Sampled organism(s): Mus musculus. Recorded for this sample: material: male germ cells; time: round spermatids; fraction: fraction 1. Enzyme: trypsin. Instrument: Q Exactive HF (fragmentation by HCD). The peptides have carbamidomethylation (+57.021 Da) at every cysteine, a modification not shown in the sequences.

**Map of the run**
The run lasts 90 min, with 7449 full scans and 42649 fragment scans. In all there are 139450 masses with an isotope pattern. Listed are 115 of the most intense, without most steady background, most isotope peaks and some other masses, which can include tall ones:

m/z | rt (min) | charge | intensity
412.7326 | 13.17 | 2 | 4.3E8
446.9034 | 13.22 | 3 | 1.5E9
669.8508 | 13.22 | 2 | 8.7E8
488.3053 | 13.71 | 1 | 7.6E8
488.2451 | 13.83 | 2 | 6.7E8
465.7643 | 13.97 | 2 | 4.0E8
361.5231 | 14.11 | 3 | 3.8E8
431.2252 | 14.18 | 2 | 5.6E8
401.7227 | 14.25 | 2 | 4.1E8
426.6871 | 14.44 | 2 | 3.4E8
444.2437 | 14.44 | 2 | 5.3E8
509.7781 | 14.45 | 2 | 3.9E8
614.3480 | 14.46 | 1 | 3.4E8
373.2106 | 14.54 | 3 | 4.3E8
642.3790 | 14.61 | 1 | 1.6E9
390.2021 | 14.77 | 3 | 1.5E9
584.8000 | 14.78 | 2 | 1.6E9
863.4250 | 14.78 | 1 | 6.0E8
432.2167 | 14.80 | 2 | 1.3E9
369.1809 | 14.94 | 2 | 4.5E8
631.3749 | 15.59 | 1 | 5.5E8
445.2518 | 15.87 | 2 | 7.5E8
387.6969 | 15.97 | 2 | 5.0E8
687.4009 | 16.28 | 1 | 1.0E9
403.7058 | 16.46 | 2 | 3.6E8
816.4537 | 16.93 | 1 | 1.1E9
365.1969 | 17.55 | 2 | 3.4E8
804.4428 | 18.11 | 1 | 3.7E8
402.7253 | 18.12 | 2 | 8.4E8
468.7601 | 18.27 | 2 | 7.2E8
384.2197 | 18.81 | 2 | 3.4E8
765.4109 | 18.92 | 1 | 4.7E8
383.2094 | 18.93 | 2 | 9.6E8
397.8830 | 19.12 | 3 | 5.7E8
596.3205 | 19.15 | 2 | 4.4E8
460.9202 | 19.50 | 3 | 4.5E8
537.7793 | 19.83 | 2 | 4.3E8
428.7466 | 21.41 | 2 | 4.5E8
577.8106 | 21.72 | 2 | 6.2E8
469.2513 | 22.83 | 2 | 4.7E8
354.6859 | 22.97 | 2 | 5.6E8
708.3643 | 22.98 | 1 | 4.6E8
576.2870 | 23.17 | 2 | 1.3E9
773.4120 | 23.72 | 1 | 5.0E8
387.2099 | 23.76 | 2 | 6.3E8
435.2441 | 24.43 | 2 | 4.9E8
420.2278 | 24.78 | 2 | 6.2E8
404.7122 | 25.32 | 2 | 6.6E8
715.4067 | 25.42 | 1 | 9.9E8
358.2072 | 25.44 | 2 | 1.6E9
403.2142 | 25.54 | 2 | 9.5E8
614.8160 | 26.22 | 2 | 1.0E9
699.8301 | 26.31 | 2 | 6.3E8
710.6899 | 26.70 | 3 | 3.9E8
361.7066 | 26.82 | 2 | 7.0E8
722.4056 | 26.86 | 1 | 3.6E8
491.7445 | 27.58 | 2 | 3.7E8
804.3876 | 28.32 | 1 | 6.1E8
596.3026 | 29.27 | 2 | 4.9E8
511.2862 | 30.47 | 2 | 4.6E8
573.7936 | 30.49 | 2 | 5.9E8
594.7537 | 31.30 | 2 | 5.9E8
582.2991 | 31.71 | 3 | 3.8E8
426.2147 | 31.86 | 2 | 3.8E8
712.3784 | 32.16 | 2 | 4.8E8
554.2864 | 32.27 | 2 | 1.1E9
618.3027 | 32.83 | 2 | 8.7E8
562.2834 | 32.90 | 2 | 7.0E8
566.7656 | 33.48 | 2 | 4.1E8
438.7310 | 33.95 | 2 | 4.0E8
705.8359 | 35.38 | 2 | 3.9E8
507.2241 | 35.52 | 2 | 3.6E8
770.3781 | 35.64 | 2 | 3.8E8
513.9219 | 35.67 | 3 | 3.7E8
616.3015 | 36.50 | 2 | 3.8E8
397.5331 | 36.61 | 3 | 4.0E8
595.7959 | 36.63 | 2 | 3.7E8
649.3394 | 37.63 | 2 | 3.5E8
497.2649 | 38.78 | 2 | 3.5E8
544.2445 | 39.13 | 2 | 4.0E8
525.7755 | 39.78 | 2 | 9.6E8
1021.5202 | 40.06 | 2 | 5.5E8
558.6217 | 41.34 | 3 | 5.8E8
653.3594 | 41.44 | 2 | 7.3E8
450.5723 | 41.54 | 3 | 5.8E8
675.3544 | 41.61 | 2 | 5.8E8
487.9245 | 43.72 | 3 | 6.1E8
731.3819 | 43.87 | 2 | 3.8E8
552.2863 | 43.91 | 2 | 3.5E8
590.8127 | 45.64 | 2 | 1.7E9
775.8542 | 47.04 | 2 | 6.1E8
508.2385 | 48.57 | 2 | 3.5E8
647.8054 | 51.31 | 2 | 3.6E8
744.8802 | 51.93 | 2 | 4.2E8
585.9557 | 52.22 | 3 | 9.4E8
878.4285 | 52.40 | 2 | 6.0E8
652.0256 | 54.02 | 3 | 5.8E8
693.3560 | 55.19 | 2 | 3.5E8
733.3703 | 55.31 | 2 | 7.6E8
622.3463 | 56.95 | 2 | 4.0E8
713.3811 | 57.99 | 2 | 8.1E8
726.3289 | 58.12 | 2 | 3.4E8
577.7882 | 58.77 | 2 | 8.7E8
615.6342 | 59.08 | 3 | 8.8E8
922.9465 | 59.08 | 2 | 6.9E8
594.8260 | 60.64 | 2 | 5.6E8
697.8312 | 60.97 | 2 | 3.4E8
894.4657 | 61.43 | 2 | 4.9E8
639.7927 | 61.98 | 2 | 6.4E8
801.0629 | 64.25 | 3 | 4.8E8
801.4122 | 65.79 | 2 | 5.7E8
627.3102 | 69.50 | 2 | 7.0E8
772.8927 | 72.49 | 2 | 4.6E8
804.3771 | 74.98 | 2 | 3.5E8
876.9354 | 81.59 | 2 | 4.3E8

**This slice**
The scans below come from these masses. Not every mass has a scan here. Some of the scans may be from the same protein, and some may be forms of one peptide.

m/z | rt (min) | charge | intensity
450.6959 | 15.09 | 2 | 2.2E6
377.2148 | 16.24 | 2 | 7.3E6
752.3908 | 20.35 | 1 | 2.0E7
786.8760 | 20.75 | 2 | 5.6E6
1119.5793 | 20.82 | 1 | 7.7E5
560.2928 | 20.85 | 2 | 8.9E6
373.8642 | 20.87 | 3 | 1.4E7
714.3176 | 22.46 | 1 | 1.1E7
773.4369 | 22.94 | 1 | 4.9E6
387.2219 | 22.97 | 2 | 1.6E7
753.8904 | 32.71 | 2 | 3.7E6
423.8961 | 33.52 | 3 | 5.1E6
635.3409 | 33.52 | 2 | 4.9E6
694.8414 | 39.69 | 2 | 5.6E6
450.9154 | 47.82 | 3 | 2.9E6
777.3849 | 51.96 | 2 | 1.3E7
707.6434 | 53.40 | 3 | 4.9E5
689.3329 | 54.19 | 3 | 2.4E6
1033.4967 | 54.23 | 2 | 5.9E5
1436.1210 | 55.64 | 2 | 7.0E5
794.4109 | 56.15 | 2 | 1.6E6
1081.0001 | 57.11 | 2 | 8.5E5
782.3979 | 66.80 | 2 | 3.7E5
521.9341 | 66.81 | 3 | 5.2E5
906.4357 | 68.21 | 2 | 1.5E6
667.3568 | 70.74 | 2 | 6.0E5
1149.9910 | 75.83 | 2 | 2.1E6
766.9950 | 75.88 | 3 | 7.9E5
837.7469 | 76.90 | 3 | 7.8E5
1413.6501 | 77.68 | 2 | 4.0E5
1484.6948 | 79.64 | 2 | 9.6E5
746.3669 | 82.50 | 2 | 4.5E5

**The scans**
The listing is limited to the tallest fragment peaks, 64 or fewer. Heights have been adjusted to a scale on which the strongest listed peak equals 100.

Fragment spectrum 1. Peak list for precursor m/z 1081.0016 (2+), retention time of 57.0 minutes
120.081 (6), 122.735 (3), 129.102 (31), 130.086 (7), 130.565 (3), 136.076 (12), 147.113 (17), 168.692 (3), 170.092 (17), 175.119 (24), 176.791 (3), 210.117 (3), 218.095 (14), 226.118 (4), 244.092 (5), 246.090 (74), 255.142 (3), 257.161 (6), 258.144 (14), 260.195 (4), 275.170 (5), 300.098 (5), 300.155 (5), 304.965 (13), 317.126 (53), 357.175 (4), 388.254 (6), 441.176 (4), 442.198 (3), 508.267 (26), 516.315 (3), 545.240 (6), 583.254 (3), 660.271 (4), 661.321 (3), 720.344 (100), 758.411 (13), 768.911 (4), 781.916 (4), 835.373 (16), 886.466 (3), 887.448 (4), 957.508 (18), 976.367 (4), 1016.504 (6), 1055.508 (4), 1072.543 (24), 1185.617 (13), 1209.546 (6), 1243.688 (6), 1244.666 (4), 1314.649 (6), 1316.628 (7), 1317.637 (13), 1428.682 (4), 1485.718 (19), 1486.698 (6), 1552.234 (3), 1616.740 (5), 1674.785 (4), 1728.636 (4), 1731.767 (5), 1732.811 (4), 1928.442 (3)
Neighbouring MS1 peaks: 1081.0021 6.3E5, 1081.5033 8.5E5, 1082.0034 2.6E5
Potential peptides: {"NMALDMGNEIDAQNQQIQK": "99%"}
Fragment assignments: {"246.090": "b2", "317.126": "b3", "129.102": "y1-H2O", "1072.543": "y9", "1485.718": "y13", "957.508": "y8", "147.113": "y1", "258.144": "y2-NH3", "218.095": "a2", "758.411": "y6", "1185.617": "y10", "130.086": "y1-NH3", "1314.649": "y11", "388.254": "y3", "545.240": "b5", "257.161": "y2-H2O", "275.170": "y2", "300.098": "b3-NH3", "300.155": "internal ALD", "244.092": "internal NE", "1731.767": "y15", "1616.740": "y14", "1055.508": "y9-NH3", "357.175": "internal NEI", "1428.682": "y12", "886.466": "y7", "516.315": "y4"}

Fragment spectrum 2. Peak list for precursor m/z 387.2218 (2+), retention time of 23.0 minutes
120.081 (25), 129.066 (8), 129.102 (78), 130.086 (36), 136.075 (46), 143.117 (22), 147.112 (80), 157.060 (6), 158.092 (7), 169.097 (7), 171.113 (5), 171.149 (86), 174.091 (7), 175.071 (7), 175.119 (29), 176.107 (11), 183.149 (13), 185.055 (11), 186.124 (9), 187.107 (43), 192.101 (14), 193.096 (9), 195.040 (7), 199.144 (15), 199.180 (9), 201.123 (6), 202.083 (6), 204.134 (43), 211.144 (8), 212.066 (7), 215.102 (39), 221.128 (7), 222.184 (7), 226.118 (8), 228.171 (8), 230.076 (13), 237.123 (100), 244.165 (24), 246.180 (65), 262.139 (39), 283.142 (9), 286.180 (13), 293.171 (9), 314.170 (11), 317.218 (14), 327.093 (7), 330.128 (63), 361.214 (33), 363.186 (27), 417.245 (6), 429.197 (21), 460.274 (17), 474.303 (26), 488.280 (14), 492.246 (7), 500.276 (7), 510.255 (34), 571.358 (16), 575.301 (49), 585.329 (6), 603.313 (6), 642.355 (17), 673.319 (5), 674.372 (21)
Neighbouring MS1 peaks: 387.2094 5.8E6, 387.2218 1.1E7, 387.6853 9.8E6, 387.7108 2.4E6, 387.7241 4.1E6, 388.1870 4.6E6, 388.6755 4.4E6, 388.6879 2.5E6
Potential peptides: {"VVDVDVK": "99%"}
Fragment assignments: {"171.149": "a2", "147.112": "y1", "129.102": "y1-H2O", "246.180": "y2", "330.128": "internal DVD", "575.301": "y5", "130.086": "y1-NH3", "510.255": "b5-H2O", "429.197": "internal VDVD", "674.372": "y6", "460.274": "y4", "199.144": "b2", "314.170": "b3", "228.171": "y2-H2O"}

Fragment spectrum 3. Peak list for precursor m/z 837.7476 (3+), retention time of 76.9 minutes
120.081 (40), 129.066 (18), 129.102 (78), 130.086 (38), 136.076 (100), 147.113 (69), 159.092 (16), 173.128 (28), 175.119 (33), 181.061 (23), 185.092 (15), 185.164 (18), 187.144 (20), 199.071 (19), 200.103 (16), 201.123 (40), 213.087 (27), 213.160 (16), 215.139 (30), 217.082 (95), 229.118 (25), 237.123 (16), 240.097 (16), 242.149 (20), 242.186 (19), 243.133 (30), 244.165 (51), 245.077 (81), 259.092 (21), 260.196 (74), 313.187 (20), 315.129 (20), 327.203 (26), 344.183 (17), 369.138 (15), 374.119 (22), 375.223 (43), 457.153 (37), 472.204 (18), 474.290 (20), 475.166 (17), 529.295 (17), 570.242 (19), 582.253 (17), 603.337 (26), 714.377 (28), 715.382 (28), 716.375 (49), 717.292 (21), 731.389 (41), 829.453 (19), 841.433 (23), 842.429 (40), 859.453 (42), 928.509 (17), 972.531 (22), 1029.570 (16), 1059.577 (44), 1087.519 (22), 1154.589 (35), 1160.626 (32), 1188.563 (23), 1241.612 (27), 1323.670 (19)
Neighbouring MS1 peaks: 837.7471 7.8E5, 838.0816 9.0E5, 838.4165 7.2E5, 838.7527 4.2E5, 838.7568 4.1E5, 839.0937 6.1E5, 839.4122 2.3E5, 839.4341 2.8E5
Potential peptides: {"DEETLELKETYTSLQQEVDIK": "99%"}
Fragment assignments: {"136.076": "Imm-Y", "217.082": "a2", "245.077": "b2", "129.102": "y1-H2O", "260.196": "y2", "147.113": "y1", "1059.577": "y9", "375.223": "y3", "859.453": "y7", "731.389": "y6", "201.123": "internal SL", "842.429": "y7-NH3", "130.086": "y1-NH3", "457.153": "b4-H2O", "1160.626": "y10", "215.139": "internal TL", "243.133": "internal LE", "173.128": "internal SL-CO", "603.337": "y5", "229.118": "internal EV", "841.433": "y14^2", "1188.563": "b10", "374.119": "b3", "1087.519": "b9", "972.531": "y8", "717.292": "b6", "259.092": "internal EE", "474.290": "y4", "187.144": "internal TL-CO", "242.149": "internal LQ", "1323.670": "y11", "570.242": "b5-H2O", "242.186": "y2-H2O", "472.204": "internal QEVD", "475.166": "b4", "344.183": "internal ETL"}

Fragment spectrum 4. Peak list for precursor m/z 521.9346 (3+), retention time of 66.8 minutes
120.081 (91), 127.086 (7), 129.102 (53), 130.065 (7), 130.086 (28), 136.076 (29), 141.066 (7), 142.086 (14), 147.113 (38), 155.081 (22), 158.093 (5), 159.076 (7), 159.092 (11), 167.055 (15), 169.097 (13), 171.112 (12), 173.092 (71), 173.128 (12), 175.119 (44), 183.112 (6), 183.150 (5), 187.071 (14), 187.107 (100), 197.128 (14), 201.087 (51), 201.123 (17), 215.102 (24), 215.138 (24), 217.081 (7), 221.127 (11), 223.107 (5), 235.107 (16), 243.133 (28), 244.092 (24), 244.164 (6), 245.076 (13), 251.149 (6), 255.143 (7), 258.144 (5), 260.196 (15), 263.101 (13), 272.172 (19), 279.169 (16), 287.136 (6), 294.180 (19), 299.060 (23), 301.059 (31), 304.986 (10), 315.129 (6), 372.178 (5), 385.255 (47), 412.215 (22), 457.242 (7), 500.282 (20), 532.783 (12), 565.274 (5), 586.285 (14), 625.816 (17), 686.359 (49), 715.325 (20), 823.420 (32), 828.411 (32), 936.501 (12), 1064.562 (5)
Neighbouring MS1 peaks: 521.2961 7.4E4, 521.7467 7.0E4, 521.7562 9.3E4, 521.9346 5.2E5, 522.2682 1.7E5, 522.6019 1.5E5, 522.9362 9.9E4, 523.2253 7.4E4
Potential peptides: {"AELGEGALHWDLPR": "99%"}
Fragment assignments: {"173.092": "a2", "201.087": "b2", "686.359": "y5", "385.255": "y3", "175.119": "y1", "823.420": "y6", "244.092": "internal GEG", "412.215": "y6^2", "500.282": "y4", "272.172": "y2", "625.816": "y11^2", "532.783": "y9^2", "936.501": "y7", "159.092": "Imm-W", "255.143": "y2-NH3", "315.129": "internal GEGA", "1064.562": "y9", "158.093": "y1-NH3"}

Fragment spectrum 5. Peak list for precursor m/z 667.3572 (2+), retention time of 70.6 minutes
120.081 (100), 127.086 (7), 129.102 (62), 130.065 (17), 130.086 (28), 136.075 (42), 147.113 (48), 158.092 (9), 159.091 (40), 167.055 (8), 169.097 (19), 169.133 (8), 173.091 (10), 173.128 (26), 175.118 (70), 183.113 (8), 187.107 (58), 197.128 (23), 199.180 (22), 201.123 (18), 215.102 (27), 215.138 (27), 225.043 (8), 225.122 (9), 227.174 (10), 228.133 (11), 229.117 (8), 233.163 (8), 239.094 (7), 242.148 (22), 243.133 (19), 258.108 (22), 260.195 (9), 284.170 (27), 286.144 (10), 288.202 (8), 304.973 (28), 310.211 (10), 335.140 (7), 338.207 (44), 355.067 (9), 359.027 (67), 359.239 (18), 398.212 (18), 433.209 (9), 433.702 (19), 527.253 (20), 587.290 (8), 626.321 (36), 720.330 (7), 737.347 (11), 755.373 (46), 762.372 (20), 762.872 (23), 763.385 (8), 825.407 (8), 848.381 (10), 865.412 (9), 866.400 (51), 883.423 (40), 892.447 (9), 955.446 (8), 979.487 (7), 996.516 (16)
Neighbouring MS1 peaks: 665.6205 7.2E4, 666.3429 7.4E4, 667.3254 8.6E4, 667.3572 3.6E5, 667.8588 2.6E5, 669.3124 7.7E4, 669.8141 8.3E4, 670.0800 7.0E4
Potential peptides: {"(-17.03)-QLLLQEVENHK": "99%"}
Fragment assignments: {"129.102": "y1-H2O", "866.400": "y7-NH3", "147.113": "y1", "755.373": "y6", "338.207": "b3", "883.423": "y7", "626.321": "y5", "130.086": "y1-NH3", "284.170": "y2", "197.128": "a2", "527.253": "y4", "433.702": "y7-NH3^2", "398.212": "y3", "996.516": "y8", "737.347": "y6-H2O", "310.211": "a3", "225.122": "b2", "865.412": "y7-H2O", "433.209": "y7-H2O^2", "979.487": "y8-NH3"}

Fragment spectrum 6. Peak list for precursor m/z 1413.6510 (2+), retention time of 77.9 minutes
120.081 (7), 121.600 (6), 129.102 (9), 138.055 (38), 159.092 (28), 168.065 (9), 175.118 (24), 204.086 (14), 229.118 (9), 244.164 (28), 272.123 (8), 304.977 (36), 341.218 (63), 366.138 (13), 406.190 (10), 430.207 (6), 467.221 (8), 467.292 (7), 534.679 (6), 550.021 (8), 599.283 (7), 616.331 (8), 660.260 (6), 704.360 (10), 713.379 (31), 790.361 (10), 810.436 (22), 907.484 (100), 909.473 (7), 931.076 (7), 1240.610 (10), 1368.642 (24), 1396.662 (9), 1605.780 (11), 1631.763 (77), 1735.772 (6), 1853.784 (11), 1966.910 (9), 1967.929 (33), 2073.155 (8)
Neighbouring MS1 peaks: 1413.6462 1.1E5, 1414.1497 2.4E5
Potential peptides: {"GVDWSDSLPECVIATCEPPPPISN(+0.98)GK": "75%"}
Fragment assignments: {"907.484": "y9", "713.379": "y7", "159.092": "Imm-W", "1368.642": "y13", "810.436": "y8", "406.190": "y4", "129.102": "a2", "1966.910": "y18", "616.331": "y6", "272.123": "b3", "599.283": "internal PECVI", "660.260": "b6"}

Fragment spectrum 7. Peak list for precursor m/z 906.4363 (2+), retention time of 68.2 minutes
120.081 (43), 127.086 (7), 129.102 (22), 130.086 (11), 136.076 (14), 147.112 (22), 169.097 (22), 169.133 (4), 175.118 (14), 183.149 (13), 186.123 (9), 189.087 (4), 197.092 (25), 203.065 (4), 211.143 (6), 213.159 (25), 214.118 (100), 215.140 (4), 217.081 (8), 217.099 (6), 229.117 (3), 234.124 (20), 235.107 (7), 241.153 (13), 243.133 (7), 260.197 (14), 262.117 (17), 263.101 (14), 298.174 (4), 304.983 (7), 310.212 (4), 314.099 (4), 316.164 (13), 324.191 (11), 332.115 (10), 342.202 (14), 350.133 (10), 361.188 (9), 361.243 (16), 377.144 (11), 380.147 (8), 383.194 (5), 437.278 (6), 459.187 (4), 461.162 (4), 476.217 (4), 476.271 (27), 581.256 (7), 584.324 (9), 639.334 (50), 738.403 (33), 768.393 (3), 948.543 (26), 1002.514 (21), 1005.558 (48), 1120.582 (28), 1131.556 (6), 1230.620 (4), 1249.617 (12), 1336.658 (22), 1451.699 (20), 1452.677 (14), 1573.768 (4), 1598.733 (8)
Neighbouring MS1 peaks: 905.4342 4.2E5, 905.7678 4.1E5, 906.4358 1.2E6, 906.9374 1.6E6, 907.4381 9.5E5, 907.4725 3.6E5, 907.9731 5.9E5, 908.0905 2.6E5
Potential peptides: unknown

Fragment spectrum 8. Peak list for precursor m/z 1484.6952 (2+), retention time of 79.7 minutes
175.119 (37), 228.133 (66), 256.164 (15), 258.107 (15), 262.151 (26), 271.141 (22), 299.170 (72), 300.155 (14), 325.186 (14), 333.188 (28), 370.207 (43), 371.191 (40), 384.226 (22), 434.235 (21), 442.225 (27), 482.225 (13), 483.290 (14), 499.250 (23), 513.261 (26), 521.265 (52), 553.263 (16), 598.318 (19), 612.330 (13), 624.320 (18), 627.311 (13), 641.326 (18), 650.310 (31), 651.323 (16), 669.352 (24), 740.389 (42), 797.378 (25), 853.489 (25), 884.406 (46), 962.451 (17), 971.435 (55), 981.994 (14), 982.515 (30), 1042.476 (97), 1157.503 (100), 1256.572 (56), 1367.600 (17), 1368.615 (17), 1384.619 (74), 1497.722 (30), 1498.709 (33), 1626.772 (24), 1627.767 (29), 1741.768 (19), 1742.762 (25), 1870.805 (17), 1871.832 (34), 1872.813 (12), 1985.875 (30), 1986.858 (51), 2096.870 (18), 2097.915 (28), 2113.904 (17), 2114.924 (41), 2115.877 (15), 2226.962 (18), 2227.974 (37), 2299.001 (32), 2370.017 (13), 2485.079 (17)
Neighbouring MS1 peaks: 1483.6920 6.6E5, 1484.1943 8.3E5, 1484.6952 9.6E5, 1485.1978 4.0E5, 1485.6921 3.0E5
Potential peptides: {"VQAALDAALQDEDEIQVDASSFESTASR with an M+2 precursor": "60%", "VQAALDAALQ(+0.98)DEDEIQVDASSFESTASR with an M+1 precursor": "40%"}
The extra dalton could be deamidation or an isotope peak.
Fragment assignments under the best match: {"1157.503": "y11", "1042.476": "y10", "1384.619": "y13", "299.170": "b3", "228.133": "b2", "1256.572": "y12", "971.435": "y9", "521.265": "y5", "884.406": "y8", "370.207": "b4", "740.389": "b8", "2114.924": "y19 13C", "371.191": "internal EIQ", "175.119": "y1", "2227.974": "y20 13C", "650.310": "y6", "1497.722": "y14", "1985.875": "y18", "1627.767": "y15 13C", "333.188": "y3", "262.151": "y2", "797.378": "y7", "1742.762": "y16 13C", "853.489": "b9", "1626.772": "y15", "669.352": "b7", "271.141": "internal QAA", "384.226": "internal QAAL", "434.235": "y4", "1741.768": "y16", "598.318": "b6", "2226.962": "y20", "2096.870": "y19-NH3", "1368.615": "y13-NH3 13C", "1367.600": "y13-NH3", "2113.904": "y19", "1870.805": "y17", "256.164": "internal AAL", "258.107": "internal DAA", "300.155": "internal ALD", "483.290": "b5"}

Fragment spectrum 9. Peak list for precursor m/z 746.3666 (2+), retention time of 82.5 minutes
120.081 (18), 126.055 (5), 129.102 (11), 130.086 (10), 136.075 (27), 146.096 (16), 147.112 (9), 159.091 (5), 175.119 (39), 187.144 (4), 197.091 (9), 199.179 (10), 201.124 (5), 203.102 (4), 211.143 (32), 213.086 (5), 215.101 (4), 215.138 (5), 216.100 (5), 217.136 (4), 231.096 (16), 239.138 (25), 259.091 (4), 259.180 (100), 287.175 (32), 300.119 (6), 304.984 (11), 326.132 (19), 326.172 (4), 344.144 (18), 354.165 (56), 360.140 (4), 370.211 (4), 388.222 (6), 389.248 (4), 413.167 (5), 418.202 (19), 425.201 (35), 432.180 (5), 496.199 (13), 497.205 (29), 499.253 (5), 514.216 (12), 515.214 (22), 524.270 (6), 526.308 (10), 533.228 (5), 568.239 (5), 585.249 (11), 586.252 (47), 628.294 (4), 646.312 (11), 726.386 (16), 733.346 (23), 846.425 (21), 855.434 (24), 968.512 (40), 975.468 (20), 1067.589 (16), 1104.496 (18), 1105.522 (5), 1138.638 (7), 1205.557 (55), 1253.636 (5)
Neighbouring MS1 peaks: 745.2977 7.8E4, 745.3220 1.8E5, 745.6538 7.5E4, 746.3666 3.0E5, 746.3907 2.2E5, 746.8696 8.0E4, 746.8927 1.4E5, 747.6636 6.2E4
Potential peptides: {"(+26.02)-FLTEELSLDQDR": "80%"}
Fragment assignments: {"259.180": "a2", "1205.557": "y10", "175.119": "y1", "287.175": "b2", "733.346": "y6", "515.214": "y4-H2O", "846.425": "b7", "975.468": "y8", "418.202": "y3", "1104.496": "y9", "120.081": "Imm-F", "231.096": "internal TE", "146.096": "a1", "646.312": "b5", "388.222": "b3", "201.124": "internal LS", "533.228": "y4", "213.086": "internal TE-H2O", "499.253": "b4-H2O", "215.138": "internal LT", "259.091": "internal EE", "370.211": "b3-H2O", "203.102": "internal TE-CO", "628.294": "b5-H2O", "187.144": "internal LT-CO", "360.140": "internal TEE"}

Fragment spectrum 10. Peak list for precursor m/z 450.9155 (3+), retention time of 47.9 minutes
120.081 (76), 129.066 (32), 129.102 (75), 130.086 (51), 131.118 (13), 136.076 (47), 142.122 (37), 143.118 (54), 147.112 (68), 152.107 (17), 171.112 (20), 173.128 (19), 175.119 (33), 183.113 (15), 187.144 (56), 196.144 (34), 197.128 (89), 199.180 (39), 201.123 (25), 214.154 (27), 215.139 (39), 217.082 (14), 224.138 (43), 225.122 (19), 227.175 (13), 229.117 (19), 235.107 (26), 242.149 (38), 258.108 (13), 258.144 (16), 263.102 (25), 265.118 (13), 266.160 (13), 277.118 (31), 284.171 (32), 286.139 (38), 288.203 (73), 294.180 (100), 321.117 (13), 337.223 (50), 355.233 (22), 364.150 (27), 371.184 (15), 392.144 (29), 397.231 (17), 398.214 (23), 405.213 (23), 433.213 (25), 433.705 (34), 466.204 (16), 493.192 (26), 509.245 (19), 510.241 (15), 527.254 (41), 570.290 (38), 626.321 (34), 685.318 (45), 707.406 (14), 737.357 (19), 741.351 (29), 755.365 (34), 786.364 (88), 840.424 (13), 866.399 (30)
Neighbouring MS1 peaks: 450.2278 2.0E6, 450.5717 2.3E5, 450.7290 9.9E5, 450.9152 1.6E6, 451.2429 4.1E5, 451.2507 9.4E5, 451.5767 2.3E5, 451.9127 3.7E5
Against scan 5, this peptide measures about 17.02 Da heavier. Recurring here: scan 5's y1, y2, y3, y4, y5 and y6. Shifted by that mass: scan 5's b2 to 242.149, b3 to 355.233.
Potential peptides: {"QLLLQEVENHK": "99%"}
Fragment assignments: {"129.102": "y1-H2O", "147.112": "y1", "130.086": "y1-NH3", "337.223": "b3-H2O", "224.138": "b2-H2O", "527.254": "y4", "242.149": "b2", "626.321": "y5", "755.365": "y6", "433.705": "y7-NH3^2", "284.171": "y2", "866.399": "y7-NH3", "214.154": "a2", "433.213": "y7-H2O^2", "398.214": "y3", "355.233": "b3", "225.122": "b2-NH3", "737.357": "y6-H2O", "509.245": "y4-H2O", "707.406": "b6-H2O", "266.160": "y2-H2O"}

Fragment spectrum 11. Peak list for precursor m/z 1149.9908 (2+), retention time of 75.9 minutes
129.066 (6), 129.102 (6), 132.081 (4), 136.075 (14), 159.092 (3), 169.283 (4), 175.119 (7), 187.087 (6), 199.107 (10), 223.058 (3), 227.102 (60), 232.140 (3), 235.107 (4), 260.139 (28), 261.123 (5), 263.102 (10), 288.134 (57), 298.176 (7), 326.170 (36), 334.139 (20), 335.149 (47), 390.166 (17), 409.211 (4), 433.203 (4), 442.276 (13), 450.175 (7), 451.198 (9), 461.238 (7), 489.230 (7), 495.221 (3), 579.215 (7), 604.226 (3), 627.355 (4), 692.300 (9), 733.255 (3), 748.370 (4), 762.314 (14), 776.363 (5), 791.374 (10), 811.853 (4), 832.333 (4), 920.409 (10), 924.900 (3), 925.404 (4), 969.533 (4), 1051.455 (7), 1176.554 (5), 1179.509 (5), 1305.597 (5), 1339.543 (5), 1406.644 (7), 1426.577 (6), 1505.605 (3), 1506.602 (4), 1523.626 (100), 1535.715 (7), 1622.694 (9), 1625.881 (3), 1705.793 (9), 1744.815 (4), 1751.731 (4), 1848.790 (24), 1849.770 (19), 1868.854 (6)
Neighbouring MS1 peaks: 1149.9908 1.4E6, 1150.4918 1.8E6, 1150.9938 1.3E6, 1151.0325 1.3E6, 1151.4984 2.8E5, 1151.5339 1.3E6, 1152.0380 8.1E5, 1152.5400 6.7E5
Potential peptides: {"TWYPEVPSCQMEVLEDCR": "99%"}
Fragment assignments: {"1523.626": "y12", "227.102": "internal PE", "288.134": "b2", "335.149": "y2", "326.170": "internal PEV", "260.139": "a2", "1848.790": "y15", "390.166": "internal YPE", "136.075": "Imm-Y", "762.314": "y12^2", "920.409": "y7", "199.107": "internal PE-CO", "791.374": "y6", "451.198": "b3", "692.300": "y5", "1622.694": "y13", "450.175": "y3", "579.215": "y4", "489.230": "internal YPEV", "175.119": "y1", "1051.455": "y8", "1426.577": "y11", "261.123": "internal YP", "1179.509": "y9", "1339.543": "y10", "776.363": "b6", "925.404": "y15^2 13C", "811.853": "y13^2", "1751.731": "y14", "748.370": "a6", "1506.602": "y12-NH3", "1505.605": "y12-H2O", "924.900": "y15^2", "159.092": "Imm-W"}

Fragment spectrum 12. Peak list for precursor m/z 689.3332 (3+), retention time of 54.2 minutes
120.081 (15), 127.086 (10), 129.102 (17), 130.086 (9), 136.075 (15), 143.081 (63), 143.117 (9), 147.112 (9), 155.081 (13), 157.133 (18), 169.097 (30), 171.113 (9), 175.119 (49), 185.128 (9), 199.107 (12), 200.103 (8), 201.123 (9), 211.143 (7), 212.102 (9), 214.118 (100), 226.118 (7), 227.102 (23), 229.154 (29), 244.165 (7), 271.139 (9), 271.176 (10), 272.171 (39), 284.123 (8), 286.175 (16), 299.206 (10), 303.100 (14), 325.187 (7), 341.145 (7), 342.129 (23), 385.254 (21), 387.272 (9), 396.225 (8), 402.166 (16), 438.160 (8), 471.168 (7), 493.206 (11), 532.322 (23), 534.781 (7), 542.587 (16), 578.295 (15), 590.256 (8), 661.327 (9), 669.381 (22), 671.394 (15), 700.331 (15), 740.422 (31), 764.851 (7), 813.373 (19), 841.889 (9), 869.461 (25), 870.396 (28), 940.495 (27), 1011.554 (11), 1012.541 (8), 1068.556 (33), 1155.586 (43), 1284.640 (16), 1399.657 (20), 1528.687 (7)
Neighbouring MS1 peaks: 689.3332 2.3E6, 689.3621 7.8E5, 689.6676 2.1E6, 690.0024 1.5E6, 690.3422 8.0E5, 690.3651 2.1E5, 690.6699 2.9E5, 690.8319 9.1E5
Potential peptides: {"AAALGGPEDESGAAEAHFLPR": "99%"}
Fragment assignments: {"214.118": "b3", "143.081": "b2", "175.119": "y1", "1155.586": "y11", "272.171": "y2", "1068.556": "y10", "740.422": "y6", "870.396": "y17^2", "940.495": "y8", "869.461": "y7", "342.129": "internal PED", "227.102": "internal PE", "532.322": "y4", "669.381": "y5", "385.254": "y3", "1399.657": "y13", "813.373": "y15^2", "157.133": "internal AL-CO", "1284.640": "y12", "578.295": "y11^2", "700.331": "y13^2", "120.081": "Imm-F", "155.081": "internal GP", "199.107": "internal PE-CO", "127.086": "internal GP-CO", "841.889": "y16^2", "143.117": "internal LG-CO", "171.113": "internal LG", "185.128": "internal AL", "212.102": "internal GGP", "284.123": "internal GPE", "200.103": "internal GAA", "534.781": "y10^2", "471.168": "internal PEDE", "325.187": "internal LGGP", "211.143": "internal LP", "1528.687": "y14", "764.851": "y14^2", "341.145": "internal GGPE"}

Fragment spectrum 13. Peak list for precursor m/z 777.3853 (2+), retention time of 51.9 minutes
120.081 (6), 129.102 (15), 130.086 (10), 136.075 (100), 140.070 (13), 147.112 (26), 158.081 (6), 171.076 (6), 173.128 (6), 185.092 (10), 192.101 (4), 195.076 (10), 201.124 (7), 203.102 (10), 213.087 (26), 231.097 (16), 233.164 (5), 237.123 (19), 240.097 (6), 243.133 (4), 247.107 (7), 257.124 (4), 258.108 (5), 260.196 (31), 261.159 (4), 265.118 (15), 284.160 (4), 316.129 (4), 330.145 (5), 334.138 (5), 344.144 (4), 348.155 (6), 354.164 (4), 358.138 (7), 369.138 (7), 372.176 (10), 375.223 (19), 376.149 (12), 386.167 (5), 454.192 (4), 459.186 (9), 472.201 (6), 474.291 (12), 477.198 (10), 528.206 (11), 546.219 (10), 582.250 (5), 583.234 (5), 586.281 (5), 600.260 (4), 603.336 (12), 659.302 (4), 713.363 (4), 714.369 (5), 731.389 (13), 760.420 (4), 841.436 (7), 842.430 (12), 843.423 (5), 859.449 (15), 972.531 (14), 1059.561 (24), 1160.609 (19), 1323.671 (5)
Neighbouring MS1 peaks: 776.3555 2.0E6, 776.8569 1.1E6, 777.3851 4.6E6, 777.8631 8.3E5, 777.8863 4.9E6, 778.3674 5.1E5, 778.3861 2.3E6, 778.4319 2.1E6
Against scan 3, the neutral mass is about 957.46 Da lighter. Recurring here: that scan's y4, y5, y6, y7, y8, y9, y10 and y11. Shifted by that mass: that scan's b10 to 231.097 (b2 here).
Potential peptides: {"ETYTSLQQEVDIK": "99%"}
Fragment assignments: {"136.075": "Imm-Y", "260.196": "y2", "147.112": "y1", "213.087": "b2-H2O", "1059.561": "y9", "1160.609": "y10", "237.123": "internal TY-CO", "375.223": "y3", "231.097": "b2", "129.102": "y1-H2O", "265.118": "internal TY", "859.449": "y7", "972.531": "y8", "731.389": "y6", "842.430": "y7-NH3", "474.291": "y4", "376.149": "b3-H2O", "603.336": "y5", "130.086": "y1-NH3", "203.102": "a2", "477.198": "b4-H2O", "841.436": "y7-H2O", "247.107": "internal TY-H2O", "201.124": "internal SL", "472.201": "internal QEVD", "240.097": "internal QE-H2O", "173.128": "internal SL-CO", "1323.671": "y11", "258.108": "internal QE", "714.369": "y6-NH3", "386.167": "internal QQE", "257.124": "internal QQ", "344.144": "internal EVD"}

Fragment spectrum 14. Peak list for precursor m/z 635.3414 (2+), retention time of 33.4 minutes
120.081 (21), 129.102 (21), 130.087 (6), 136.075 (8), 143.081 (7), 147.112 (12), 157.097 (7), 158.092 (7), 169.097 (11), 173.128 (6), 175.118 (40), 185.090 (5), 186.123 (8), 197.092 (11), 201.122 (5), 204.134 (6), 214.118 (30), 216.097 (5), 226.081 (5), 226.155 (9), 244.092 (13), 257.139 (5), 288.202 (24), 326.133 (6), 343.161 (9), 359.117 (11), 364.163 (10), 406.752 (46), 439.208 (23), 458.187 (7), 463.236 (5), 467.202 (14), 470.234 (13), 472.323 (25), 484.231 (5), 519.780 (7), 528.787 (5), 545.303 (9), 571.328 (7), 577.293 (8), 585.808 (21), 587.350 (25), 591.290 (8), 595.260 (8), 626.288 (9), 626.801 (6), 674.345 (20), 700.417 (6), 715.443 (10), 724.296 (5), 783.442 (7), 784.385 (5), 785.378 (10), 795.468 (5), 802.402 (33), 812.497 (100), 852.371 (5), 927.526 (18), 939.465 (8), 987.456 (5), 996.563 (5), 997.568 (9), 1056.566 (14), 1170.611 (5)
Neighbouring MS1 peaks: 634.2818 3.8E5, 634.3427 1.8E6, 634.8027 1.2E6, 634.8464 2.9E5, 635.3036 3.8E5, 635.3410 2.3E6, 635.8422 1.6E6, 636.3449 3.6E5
Potential peptides: {"VNEDPKDALLR": "99%"}
Fragment assignments: {"812.497": "y7", "406.752": "y7^2", "175.118": "y1", "214.118": "b2", "472.323": "y4", "587.350": "y5", "288.202": "y2", "585.808": "y10^2", "927.526": "y8", "1056.566": "y9", "244.092": "internal NE", "197.092": "b2-NH3", "359.117": "internal NED", "715.443": "y6", "343.161": "b3", "226.155": "internal PK", "577.293": "y10-NH3^2", "186.123": "a2", "158.092": "y1-NH3", "519.780": "y9-H2O^2", "458.187": "b4", "326.133": "b3-NH3", "528.787": "y9^2", "216.097": "internal NE-CO", "226.081": "internal NE-H2O", "1170.611": "y10", "795.468": "y7-NH3", "852.371": "b8-NH3"}

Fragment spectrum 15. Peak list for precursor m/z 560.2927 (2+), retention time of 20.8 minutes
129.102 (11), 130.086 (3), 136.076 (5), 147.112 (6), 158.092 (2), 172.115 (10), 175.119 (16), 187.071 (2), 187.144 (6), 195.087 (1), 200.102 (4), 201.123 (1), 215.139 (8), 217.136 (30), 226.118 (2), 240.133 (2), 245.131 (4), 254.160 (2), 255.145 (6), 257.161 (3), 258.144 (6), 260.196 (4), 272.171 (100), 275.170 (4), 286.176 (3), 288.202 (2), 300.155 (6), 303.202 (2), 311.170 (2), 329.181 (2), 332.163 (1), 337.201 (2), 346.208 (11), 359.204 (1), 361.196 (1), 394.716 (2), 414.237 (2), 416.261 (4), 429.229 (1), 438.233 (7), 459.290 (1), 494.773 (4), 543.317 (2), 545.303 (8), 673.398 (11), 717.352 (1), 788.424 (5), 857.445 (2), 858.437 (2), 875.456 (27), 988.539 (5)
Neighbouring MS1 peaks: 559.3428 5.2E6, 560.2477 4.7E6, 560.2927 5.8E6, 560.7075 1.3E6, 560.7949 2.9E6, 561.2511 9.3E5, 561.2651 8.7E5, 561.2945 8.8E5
Potential peptides: {"MLSDKEQLR": "99%"}
Fragment assignments: {"217.136": "a2", "875.456": "y7", "175.119": "y1", "673.398": "y5", "545.303": "y4", "438.233": "y7^2", "788.424": "y6", "988.539": "y8", "494.773": "y8^2", "245.131": "b2", "416.261": "y3", "337.201": "y5^2", "394.716": "y6^2", "158.092": "y1-NH3", "858.437": "y7-NH3", "288.202": "y2", "857.445": "y7-H2O", "429.229": "y7-H2O^2", "332.163": "b3"}

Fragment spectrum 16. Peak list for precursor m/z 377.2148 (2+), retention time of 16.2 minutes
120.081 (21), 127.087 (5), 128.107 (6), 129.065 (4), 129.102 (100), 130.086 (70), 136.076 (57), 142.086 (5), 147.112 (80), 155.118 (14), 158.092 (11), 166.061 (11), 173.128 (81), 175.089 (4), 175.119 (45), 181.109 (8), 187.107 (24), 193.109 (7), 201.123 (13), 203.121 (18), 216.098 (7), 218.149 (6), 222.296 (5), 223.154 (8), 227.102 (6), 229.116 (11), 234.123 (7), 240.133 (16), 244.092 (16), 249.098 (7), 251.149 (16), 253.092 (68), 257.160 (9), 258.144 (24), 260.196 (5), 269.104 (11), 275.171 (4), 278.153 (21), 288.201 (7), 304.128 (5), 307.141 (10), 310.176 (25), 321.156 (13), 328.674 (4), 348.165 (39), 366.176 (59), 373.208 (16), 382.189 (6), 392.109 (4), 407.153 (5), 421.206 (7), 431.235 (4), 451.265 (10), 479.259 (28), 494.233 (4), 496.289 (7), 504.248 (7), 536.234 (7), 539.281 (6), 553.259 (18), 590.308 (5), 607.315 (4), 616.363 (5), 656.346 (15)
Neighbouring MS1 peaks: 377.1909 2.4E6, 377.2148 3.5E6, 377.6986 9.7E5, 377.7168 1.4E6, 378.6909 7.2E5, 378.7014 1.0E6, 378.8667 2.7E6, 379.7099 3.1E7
Potential peptides: {"GLDAHLK": "35%"}
Fragment assignments: {"129.102": "y1-H2O", "147.112": "y1", "130.086": "y1-NH3", "258.144": "a3", "451.265": "y4-NH3", "260.196": "y2", "494.233": "b5", "607.315": "b6"}

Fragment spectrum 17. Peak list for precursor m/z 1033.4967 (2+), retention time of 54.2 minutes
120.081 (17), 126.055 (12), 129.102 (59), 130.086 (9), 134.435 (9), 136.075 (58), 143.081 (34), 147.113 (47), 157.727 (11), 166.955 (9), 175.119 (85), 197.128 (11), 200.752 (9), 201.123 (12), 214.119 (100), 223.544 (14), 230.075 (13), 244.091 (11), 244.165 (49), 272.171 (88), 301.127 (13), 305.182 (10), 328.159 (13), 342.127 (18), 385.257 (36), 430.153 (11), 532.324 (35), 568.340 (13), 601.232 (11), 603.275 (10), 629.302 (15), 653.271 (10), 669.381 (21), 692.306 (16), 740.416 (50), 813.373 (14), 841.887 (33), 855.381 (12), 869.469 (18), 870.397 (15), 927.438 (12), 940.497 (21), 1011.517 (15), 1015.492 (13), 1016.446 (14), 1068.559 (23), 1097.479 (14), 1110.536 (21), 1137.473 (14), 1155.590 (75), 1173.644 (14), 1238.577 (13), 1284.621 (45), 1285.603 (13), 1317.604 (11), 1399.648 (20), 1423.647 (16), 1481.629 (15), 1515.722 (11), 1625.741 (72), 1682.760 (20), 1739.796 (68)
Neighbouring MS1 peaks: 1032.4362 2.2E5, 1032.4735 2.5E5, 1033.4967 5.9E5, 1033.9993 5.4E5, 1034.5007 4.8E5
The same neutral mass as scan 12, at another charge and at about the same time. The peaks in common include that scan's y8, y10, y11, y12, y13, y15^2, y16^2 and y17^2.
Potential peptides: {"AAALGGPEDESGAAEAHFLPR": "99%"}
Fragment assignments: {"214.119": "b3", "272.171": "y2", "175.119": "y1", "1155.590": "y11", "1625.741": "y15", "1739.796": "y17", "740.416": "y6", "1284.621": "y12", "385.257": "y3", "532.324": "y4", "143.081": "b2", "841.887": "y16^2", "1068.559": "y10", "940.497": "y8", "669.381": "y5", "1399.648": "y13", "1682.760": "y16", "342.127": "internal PED", "869.469": "y7", "120.081": "Imm-F", "870.397": "y17^2", "813.373": "y15^2"}

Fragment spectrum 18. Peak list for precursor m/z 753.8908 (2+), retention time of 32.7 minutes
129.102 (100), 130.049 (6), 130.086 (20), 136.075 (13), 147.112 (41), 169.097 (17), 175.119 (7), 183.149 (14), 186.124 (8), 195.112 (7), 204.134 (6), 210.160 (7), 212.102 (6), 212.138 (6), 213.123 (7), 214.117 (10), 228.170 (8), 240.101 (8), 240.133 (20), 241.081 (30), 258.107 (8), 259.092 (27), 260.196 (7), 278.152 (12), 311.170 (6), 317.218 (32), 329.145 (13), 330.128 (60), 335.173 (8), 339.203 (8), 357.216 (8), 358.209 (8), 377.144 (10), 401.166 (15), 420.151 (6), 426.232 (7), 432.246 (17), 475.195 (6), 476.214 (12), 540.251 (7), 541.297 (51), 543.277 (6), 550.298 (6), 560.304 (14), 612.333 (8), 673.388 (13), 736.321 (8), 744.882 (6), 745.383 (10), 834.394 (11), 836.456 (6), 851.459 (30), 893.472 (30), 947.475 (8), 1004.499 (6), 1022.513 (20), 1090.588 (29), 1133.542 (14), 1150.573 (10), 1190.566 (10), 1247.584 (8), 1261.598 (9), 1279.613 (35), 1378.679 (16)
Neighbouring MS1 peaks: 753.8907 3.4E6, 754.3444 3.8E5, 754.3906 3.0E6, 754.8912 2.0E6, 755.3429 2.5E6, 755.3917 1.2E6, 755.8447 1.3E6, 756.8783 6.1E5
Potential peptides: {"KVEQEGYLQDGIK": "99%"}
Fragment assignments: {"129.102": "y1-H2O", "147.112": "y1", "1279.613": "y11", "317.218": "y3", "893.472": "y8", "1022.513": "y9", "130.086": "y1-NH3", "432.246": "y4", "1378.679": "y12", "560.304": "y5", "1133.542": "y10-NH3", "136.075": "Imm-Y", "673.388": "y6", "834.394": "b7", "745.383": "prec-NH3^2", "1150.573": "y10", "1190.566": "b10", "1261.598": "y11-H2O", "947.475": "b8", "1247.584": "b11", "339.203": "b3-H2O", "228.170": "b2", "258.107": "internal EQ", "357.216": "b3", "260.196": "y2", "210.160": "b2-H2O", "543.277": "y5-NH3", "836.456": "y7", "1004.499": "y9-H2O", "744.882": "prec-H2O^2"}

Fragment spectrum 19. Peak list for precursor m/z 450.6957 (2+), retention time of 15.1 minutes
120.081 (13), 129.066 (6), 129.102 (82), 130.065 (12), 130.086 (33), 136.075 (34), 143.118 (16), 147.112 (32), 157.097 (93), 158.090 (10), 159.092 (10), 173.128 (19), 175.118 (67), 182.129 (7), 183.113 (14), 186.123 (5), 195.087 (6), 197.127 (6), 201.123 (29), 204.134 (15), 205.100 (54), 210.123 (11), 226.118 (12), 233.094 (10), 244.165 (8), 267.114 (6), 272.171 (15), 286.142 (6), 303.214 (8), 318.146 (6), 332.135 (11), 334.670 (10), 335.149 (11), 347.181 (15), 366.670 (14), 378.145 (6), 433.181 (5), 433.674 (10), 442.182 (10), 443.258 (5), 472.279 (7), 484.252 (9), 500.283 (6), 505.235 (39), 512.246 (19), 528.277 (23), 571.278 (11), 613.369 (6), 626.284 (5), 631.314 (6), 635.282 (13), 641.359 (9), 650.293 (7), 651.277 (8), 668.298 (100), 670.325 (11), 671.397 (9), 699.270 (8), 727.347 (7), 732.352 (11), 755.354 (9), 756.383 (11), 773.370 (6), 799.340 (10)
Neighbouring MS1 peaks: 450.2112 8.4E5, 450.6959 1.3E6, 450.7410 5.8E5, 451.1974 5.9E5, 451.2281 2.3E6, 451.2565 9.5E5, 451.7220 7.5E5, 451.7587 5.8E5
Potential peptides: {"TMYSQDR": "98%"}
Fragment assignments: {"668.298": "y5", "175.118": "y1", "205.100": "a2", "505.235": "y4", "136.075": "Imm-Y", "158.090": "y1-NH3", "442.182": "prec-NH3^2", "233.094": "b2", "799.340": "y6", "651.277": "y5-NH3", "650.293": "y5-H2O", "378.145": "b3-H2O"}

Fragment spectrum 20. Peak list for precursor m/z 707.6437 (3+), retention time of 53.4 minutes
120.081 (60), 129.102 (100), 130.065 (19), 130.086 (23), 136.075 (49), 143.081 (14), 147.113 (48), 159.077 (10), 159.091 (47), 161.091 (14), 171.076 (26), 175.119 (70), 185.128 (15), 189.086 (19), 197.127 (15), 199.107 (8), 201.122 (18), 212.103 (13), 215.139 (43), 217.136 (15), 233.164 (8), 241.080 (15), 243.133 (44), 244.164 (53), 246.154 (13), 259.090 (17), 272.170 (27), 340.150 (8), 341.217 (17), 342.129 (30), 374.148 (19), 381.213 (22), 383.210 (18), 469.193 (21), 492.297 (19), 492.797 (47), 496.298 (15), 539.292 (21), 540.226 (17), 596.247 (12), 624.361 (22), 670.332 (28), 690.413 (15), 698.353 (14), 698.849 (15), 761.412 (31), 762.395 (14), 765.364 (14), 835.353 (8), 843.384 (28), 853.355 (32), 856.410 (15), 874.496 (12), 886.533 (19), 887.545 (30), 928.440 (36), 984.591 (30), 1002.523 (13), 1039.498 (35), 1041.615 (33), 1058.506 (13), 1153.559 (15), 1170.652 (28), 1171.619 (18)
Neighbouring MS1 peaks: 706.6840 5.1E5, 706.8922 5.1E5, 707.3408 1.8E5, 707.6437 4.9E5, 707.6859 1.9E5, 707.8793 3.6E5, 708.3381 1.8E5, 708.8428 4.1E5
Potential peptides: {"DGGGAHTWAPEDAWMGTHPK": "90%"}
Fragment assignments: {"129.102": "y1-H2O", "244.164": "y2", "147.113": "y1", "159.091": "Imm-W", "853.355": "b9", "670.332": "y6", "130.086": "y1-NH3", "539.292": "y5", "540.226": "b11^2", "856.410": "y7", "835.353": "b9-H2O"}

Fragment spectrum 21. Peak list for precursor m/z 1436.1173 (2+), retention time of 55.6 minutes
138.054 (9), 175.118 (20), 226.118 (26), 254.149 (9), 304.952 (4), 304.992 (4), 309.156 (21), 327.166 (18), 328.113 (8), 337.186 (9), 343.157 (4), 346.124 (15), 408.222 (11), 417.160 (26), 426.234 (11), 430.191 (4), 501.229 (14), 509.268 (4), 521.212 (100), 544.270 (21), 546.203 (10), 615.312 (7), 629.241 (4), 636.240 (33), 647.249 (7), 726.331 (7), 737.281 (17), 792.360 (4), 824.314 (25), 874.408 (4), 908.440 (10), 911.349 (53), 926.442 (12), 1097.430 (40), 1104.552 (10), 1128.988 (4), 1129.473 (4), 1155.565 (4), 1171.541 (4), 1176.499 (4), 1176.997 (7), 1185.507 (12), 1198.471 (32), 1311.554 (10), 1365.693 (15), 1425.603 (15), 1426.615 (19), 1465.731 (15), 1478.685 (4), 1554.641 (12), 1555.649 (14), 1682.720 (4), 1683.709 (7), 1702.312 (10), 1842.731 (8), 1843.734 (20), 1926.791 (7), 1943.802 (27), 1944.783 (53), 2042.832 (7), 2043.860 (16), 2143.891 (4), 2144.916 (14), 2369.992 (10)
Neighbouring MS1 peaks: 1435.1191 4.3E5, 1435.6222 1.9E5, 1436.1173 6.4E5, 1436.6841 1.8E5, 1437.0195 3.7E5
Potential peptides: {"ASLNDPQTVTCQENLTWSSTN(+0.98)GCER with an M+2 precursor": "75%"}
Fragment assignments: {"521.212": "y4", "911.349": "y8", "1097.430": "y9", "636.240": "y5", "1198.471": "y10", "1943.802": "y16", "226.118": "internal PQ", "824.314": "y7", "309.156": "internal PQT-H2O", "175.118": "y1", "1843.734": "y15 13C", "1426.615": "prec-NH3^2", "327.166": "internal PQT", "737.281": "y6", "1425.603": "y12", "1555.649": "y13 13C", "501.229": "b5", "1554.641": "y13", "926.442": "b9", "426.234": "internal PQTV", "908.440": "b9-H2O", "1311.554": "y11", "254.149": "b3-H2O", "1842.731": "y15", "1176.997": "y20-NH3^2 13C", "2042.832": "y17", "726.331": "b7", "2143.891": "y18", "430.191": "internal SLND", "1682.720": "y14", "1176.499": "y20-NH3^2"}

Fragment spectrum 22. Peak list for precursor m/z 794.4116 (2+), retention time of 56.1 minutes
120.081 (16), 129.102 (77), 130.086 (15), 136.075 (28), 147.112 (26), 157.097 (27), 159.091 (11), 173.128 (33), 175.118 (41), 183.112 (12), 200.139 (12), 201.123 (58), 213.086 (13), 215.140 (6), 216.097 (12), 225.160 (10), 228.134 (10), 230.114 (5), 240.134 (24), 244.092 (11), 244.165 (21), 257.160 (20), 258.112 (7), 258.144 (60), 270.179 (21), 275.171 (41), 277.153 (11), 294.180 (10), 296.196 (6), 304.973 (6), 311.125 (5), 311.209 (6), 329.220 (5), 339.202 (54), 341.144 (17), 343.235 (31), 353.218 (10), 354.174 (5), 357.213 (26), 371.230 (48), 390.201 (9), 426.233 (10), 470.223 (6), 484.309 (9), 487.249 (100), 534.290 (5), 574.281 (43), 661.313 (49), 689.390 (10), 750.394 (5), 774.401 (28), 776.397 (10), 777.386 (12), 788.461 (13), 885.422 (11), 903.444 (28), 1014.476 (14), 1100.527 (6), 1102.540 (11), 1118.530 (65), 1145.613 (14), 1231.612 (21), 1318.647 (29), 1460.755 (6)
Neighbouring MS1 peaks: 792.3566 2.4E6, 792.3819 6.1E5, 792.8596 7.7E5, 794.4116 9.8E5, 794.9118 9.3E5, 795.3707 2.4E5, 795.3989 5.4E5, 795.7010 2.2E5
Potential peptides: {"GVISLSQELSSPDQK": "99%"}
Fragment assignments: {"487.249": "y4", "129.102": "a2", "1118.530": "y10", "258.144": "y2-NH3", "201.123": "internal IS", "339.202": "b4-H2O", "661.313": "y6", "574.281": "y5", "275.171": "y2", "173.128": "internal IS-CO", "1318.647": "y12", "903.444": "y8", "774.401": "y7", "157.097": "b2", "357.213": "b4", "147.112": "y1", "270.179": "b3", "1231.612": "y11", "257.160": "y2-H2O", "341.144": "internal PDQ", "130.086": "y1-NH3", "1014.476": "y9-NH3", "213.086": "internal PD", "216.097": "internal SQ", "183.112": "internal IS-H2O", "244.092": "internal DQ", "885.422": "y8-H2O", "390.201": "y3", "1100.527": "y10-H2O", "470.223": "y4-NH3", "329.220": "a4"}

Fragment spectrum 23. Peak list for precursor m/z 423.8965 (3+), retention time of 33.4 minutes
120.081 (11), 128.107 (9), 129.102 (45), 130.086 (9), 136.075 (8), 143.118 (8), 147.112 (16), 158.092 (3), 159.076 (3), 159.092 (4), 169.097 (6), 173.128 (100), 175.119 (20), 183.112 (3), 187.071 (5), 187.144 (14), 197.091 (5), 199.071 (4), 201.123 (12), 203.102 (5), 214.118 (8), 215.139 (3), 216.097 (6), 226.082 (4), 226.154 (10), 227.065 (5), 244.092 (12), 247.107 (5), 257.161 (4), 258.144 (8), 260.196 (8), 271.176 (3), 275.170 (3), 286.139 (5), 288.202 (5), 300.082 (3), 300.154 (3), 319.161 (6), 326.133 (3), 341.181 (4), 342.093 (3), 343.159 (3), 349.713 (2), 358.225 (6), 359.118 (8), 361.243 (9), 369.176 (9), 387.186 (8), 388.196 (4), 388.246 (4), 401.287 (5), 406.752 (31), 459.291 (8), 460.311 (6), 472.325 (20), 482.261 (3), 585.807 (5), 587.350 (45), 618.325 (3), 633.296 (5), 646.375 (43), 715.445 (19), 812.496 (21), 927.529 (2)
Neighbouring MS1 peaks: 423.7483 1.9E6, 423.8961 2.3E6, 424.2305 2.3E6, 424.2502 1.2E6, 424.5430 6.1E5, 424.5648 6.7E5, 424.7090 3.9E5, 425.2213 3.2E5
The same neutral mass as scan 14, in a different charge state and at about the same time. The peaks in common include that scan's y2, y4, y5, y6, y7, y7^2, y8 and y10^2.
Potential peptides: {"VNEDPKDALLR": "99%"}
Fragment assignments: {"587.350": "y5", "406.752": "y7^2", "812.496": "y7", "472.325": "y4", "175.119": "y1", "715.445": "y6", "214.118": "b2", "359.118": "internal NED", "358.225": "y6^2", "288.202": "y2", "401.287": "y3", "585.807": "y10^2", "197.091": "b2-NH3", "341.181": "internal DPK", "271.176": "y2-NH3", "343.159": "b3", "326.133": "b3-NH3", "300.154": "internal DAL", "158.092": "y1-NH3", "927.529": "y8", "349.713": "y6-NH3^2"}

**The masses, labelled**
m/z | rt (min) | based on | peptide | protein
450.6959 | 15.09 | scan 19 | TMYSQDR | Mrps22
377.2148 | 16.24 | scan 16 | GLDAHLK (only a guess) | -
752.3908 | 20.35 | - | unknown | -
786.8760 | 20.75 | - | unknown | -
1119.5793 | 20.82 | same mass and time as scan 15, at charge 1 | MLSDKEQLR | Cand1
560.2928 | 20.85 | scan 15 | MLSDKEQLR | Cand1
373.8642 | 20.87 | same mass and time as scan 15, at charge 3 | MLSDKEQLR | Cand1
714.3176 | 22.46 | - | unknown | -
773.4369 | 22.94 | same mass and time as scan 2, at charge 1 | VVDVDVK | Kif3b
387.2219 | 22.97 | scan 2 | VVDVDVK | Kif3b
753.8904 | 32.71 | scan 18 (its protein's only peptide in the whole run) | KVEQEGYLQDGIK | Mybl1 (rests on one peptide)
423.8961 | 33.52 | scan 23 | VNEDPKDALLR | Kif3b
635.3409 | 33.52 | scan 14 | VNEDPKDALLR | Kif3b
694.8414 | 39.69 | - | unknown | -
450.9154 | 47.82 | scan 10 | QLLLQEVENHK | Bnip1
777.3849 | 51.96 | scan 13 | ETYTSLQQEVDIK | Kif3b
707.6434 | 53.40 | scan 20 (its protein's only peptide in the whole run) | DGGGAHTWAPEDAWMGTHPK | Tsen15 (rests on one peptide)
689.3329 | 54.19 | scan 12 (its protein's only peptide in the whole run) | AAALGGPEDESGAAEAHFLPR | Msl1 (rests on one peptide)
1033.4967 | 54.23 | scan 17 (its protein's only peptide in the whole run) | AAALGGPEDESGAAEAHFLPR | Msl1 (rests on one peptide)
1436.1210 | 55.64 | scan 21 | ASLNDPQTVTCQENLTWSSTN(+0.98)GCER with an M+2 precursor (uncertain) | Zp3r, if the peptide is right
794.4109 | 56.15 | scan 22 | GVISLSQELSSPDQK | Ap4m1
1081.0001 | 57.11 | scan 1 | NMALDMGNEIDAQNQQIQK | Snap23
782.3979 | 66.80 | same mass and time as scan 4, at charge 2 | AELGEGALHWDLPR | Ap4m1
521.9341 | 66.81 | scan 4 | AELGEGALHWDLPR | Ap4m1
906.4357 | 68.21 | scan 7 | unknown | -
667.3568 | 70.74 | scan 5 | (-17.03)-QLLLQEVENHK | Bnip1
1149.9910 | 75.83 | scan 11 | TWYPEVPSCQMEVLEDCR | Zp3r
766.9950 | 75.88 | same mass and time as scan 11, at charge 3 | TWYPEVPSCQMEVLEDCR | Zp3r
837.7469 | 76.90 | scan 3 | DEETLELKETYTSLQQEVDIK | Kif3b
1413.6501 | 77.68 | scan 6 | GVDWSDSLPECVIATCEPPPPISN(+0.98)GK (uncertain) | Zp3r, if the peptide is right
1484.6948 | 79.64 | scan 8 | VQAALDAALQDEDEIQVDASSFESTASR with an M+2 precursor (uncertain) | Kif3b
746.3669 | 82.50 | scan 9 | (+26.02)-FLTEELSLDQDR (uncertain) | Ddt, if the peptide is right

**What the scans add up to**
- Scans 2, 3, 8, 13, 14 and 23: 5 peptides of Kinesin-like protein KIF3B (Kif3b, Q61771). These scans cover residues 31-37, 346-356, 517-537 and 684-711 of its 747 residues.
- Scans 4 and 22: 2 peptides of AP-4 complex subunit mu-1 (Ap4m1, Q9JKC7). These scans cover residues 339-367 of its 449 residues.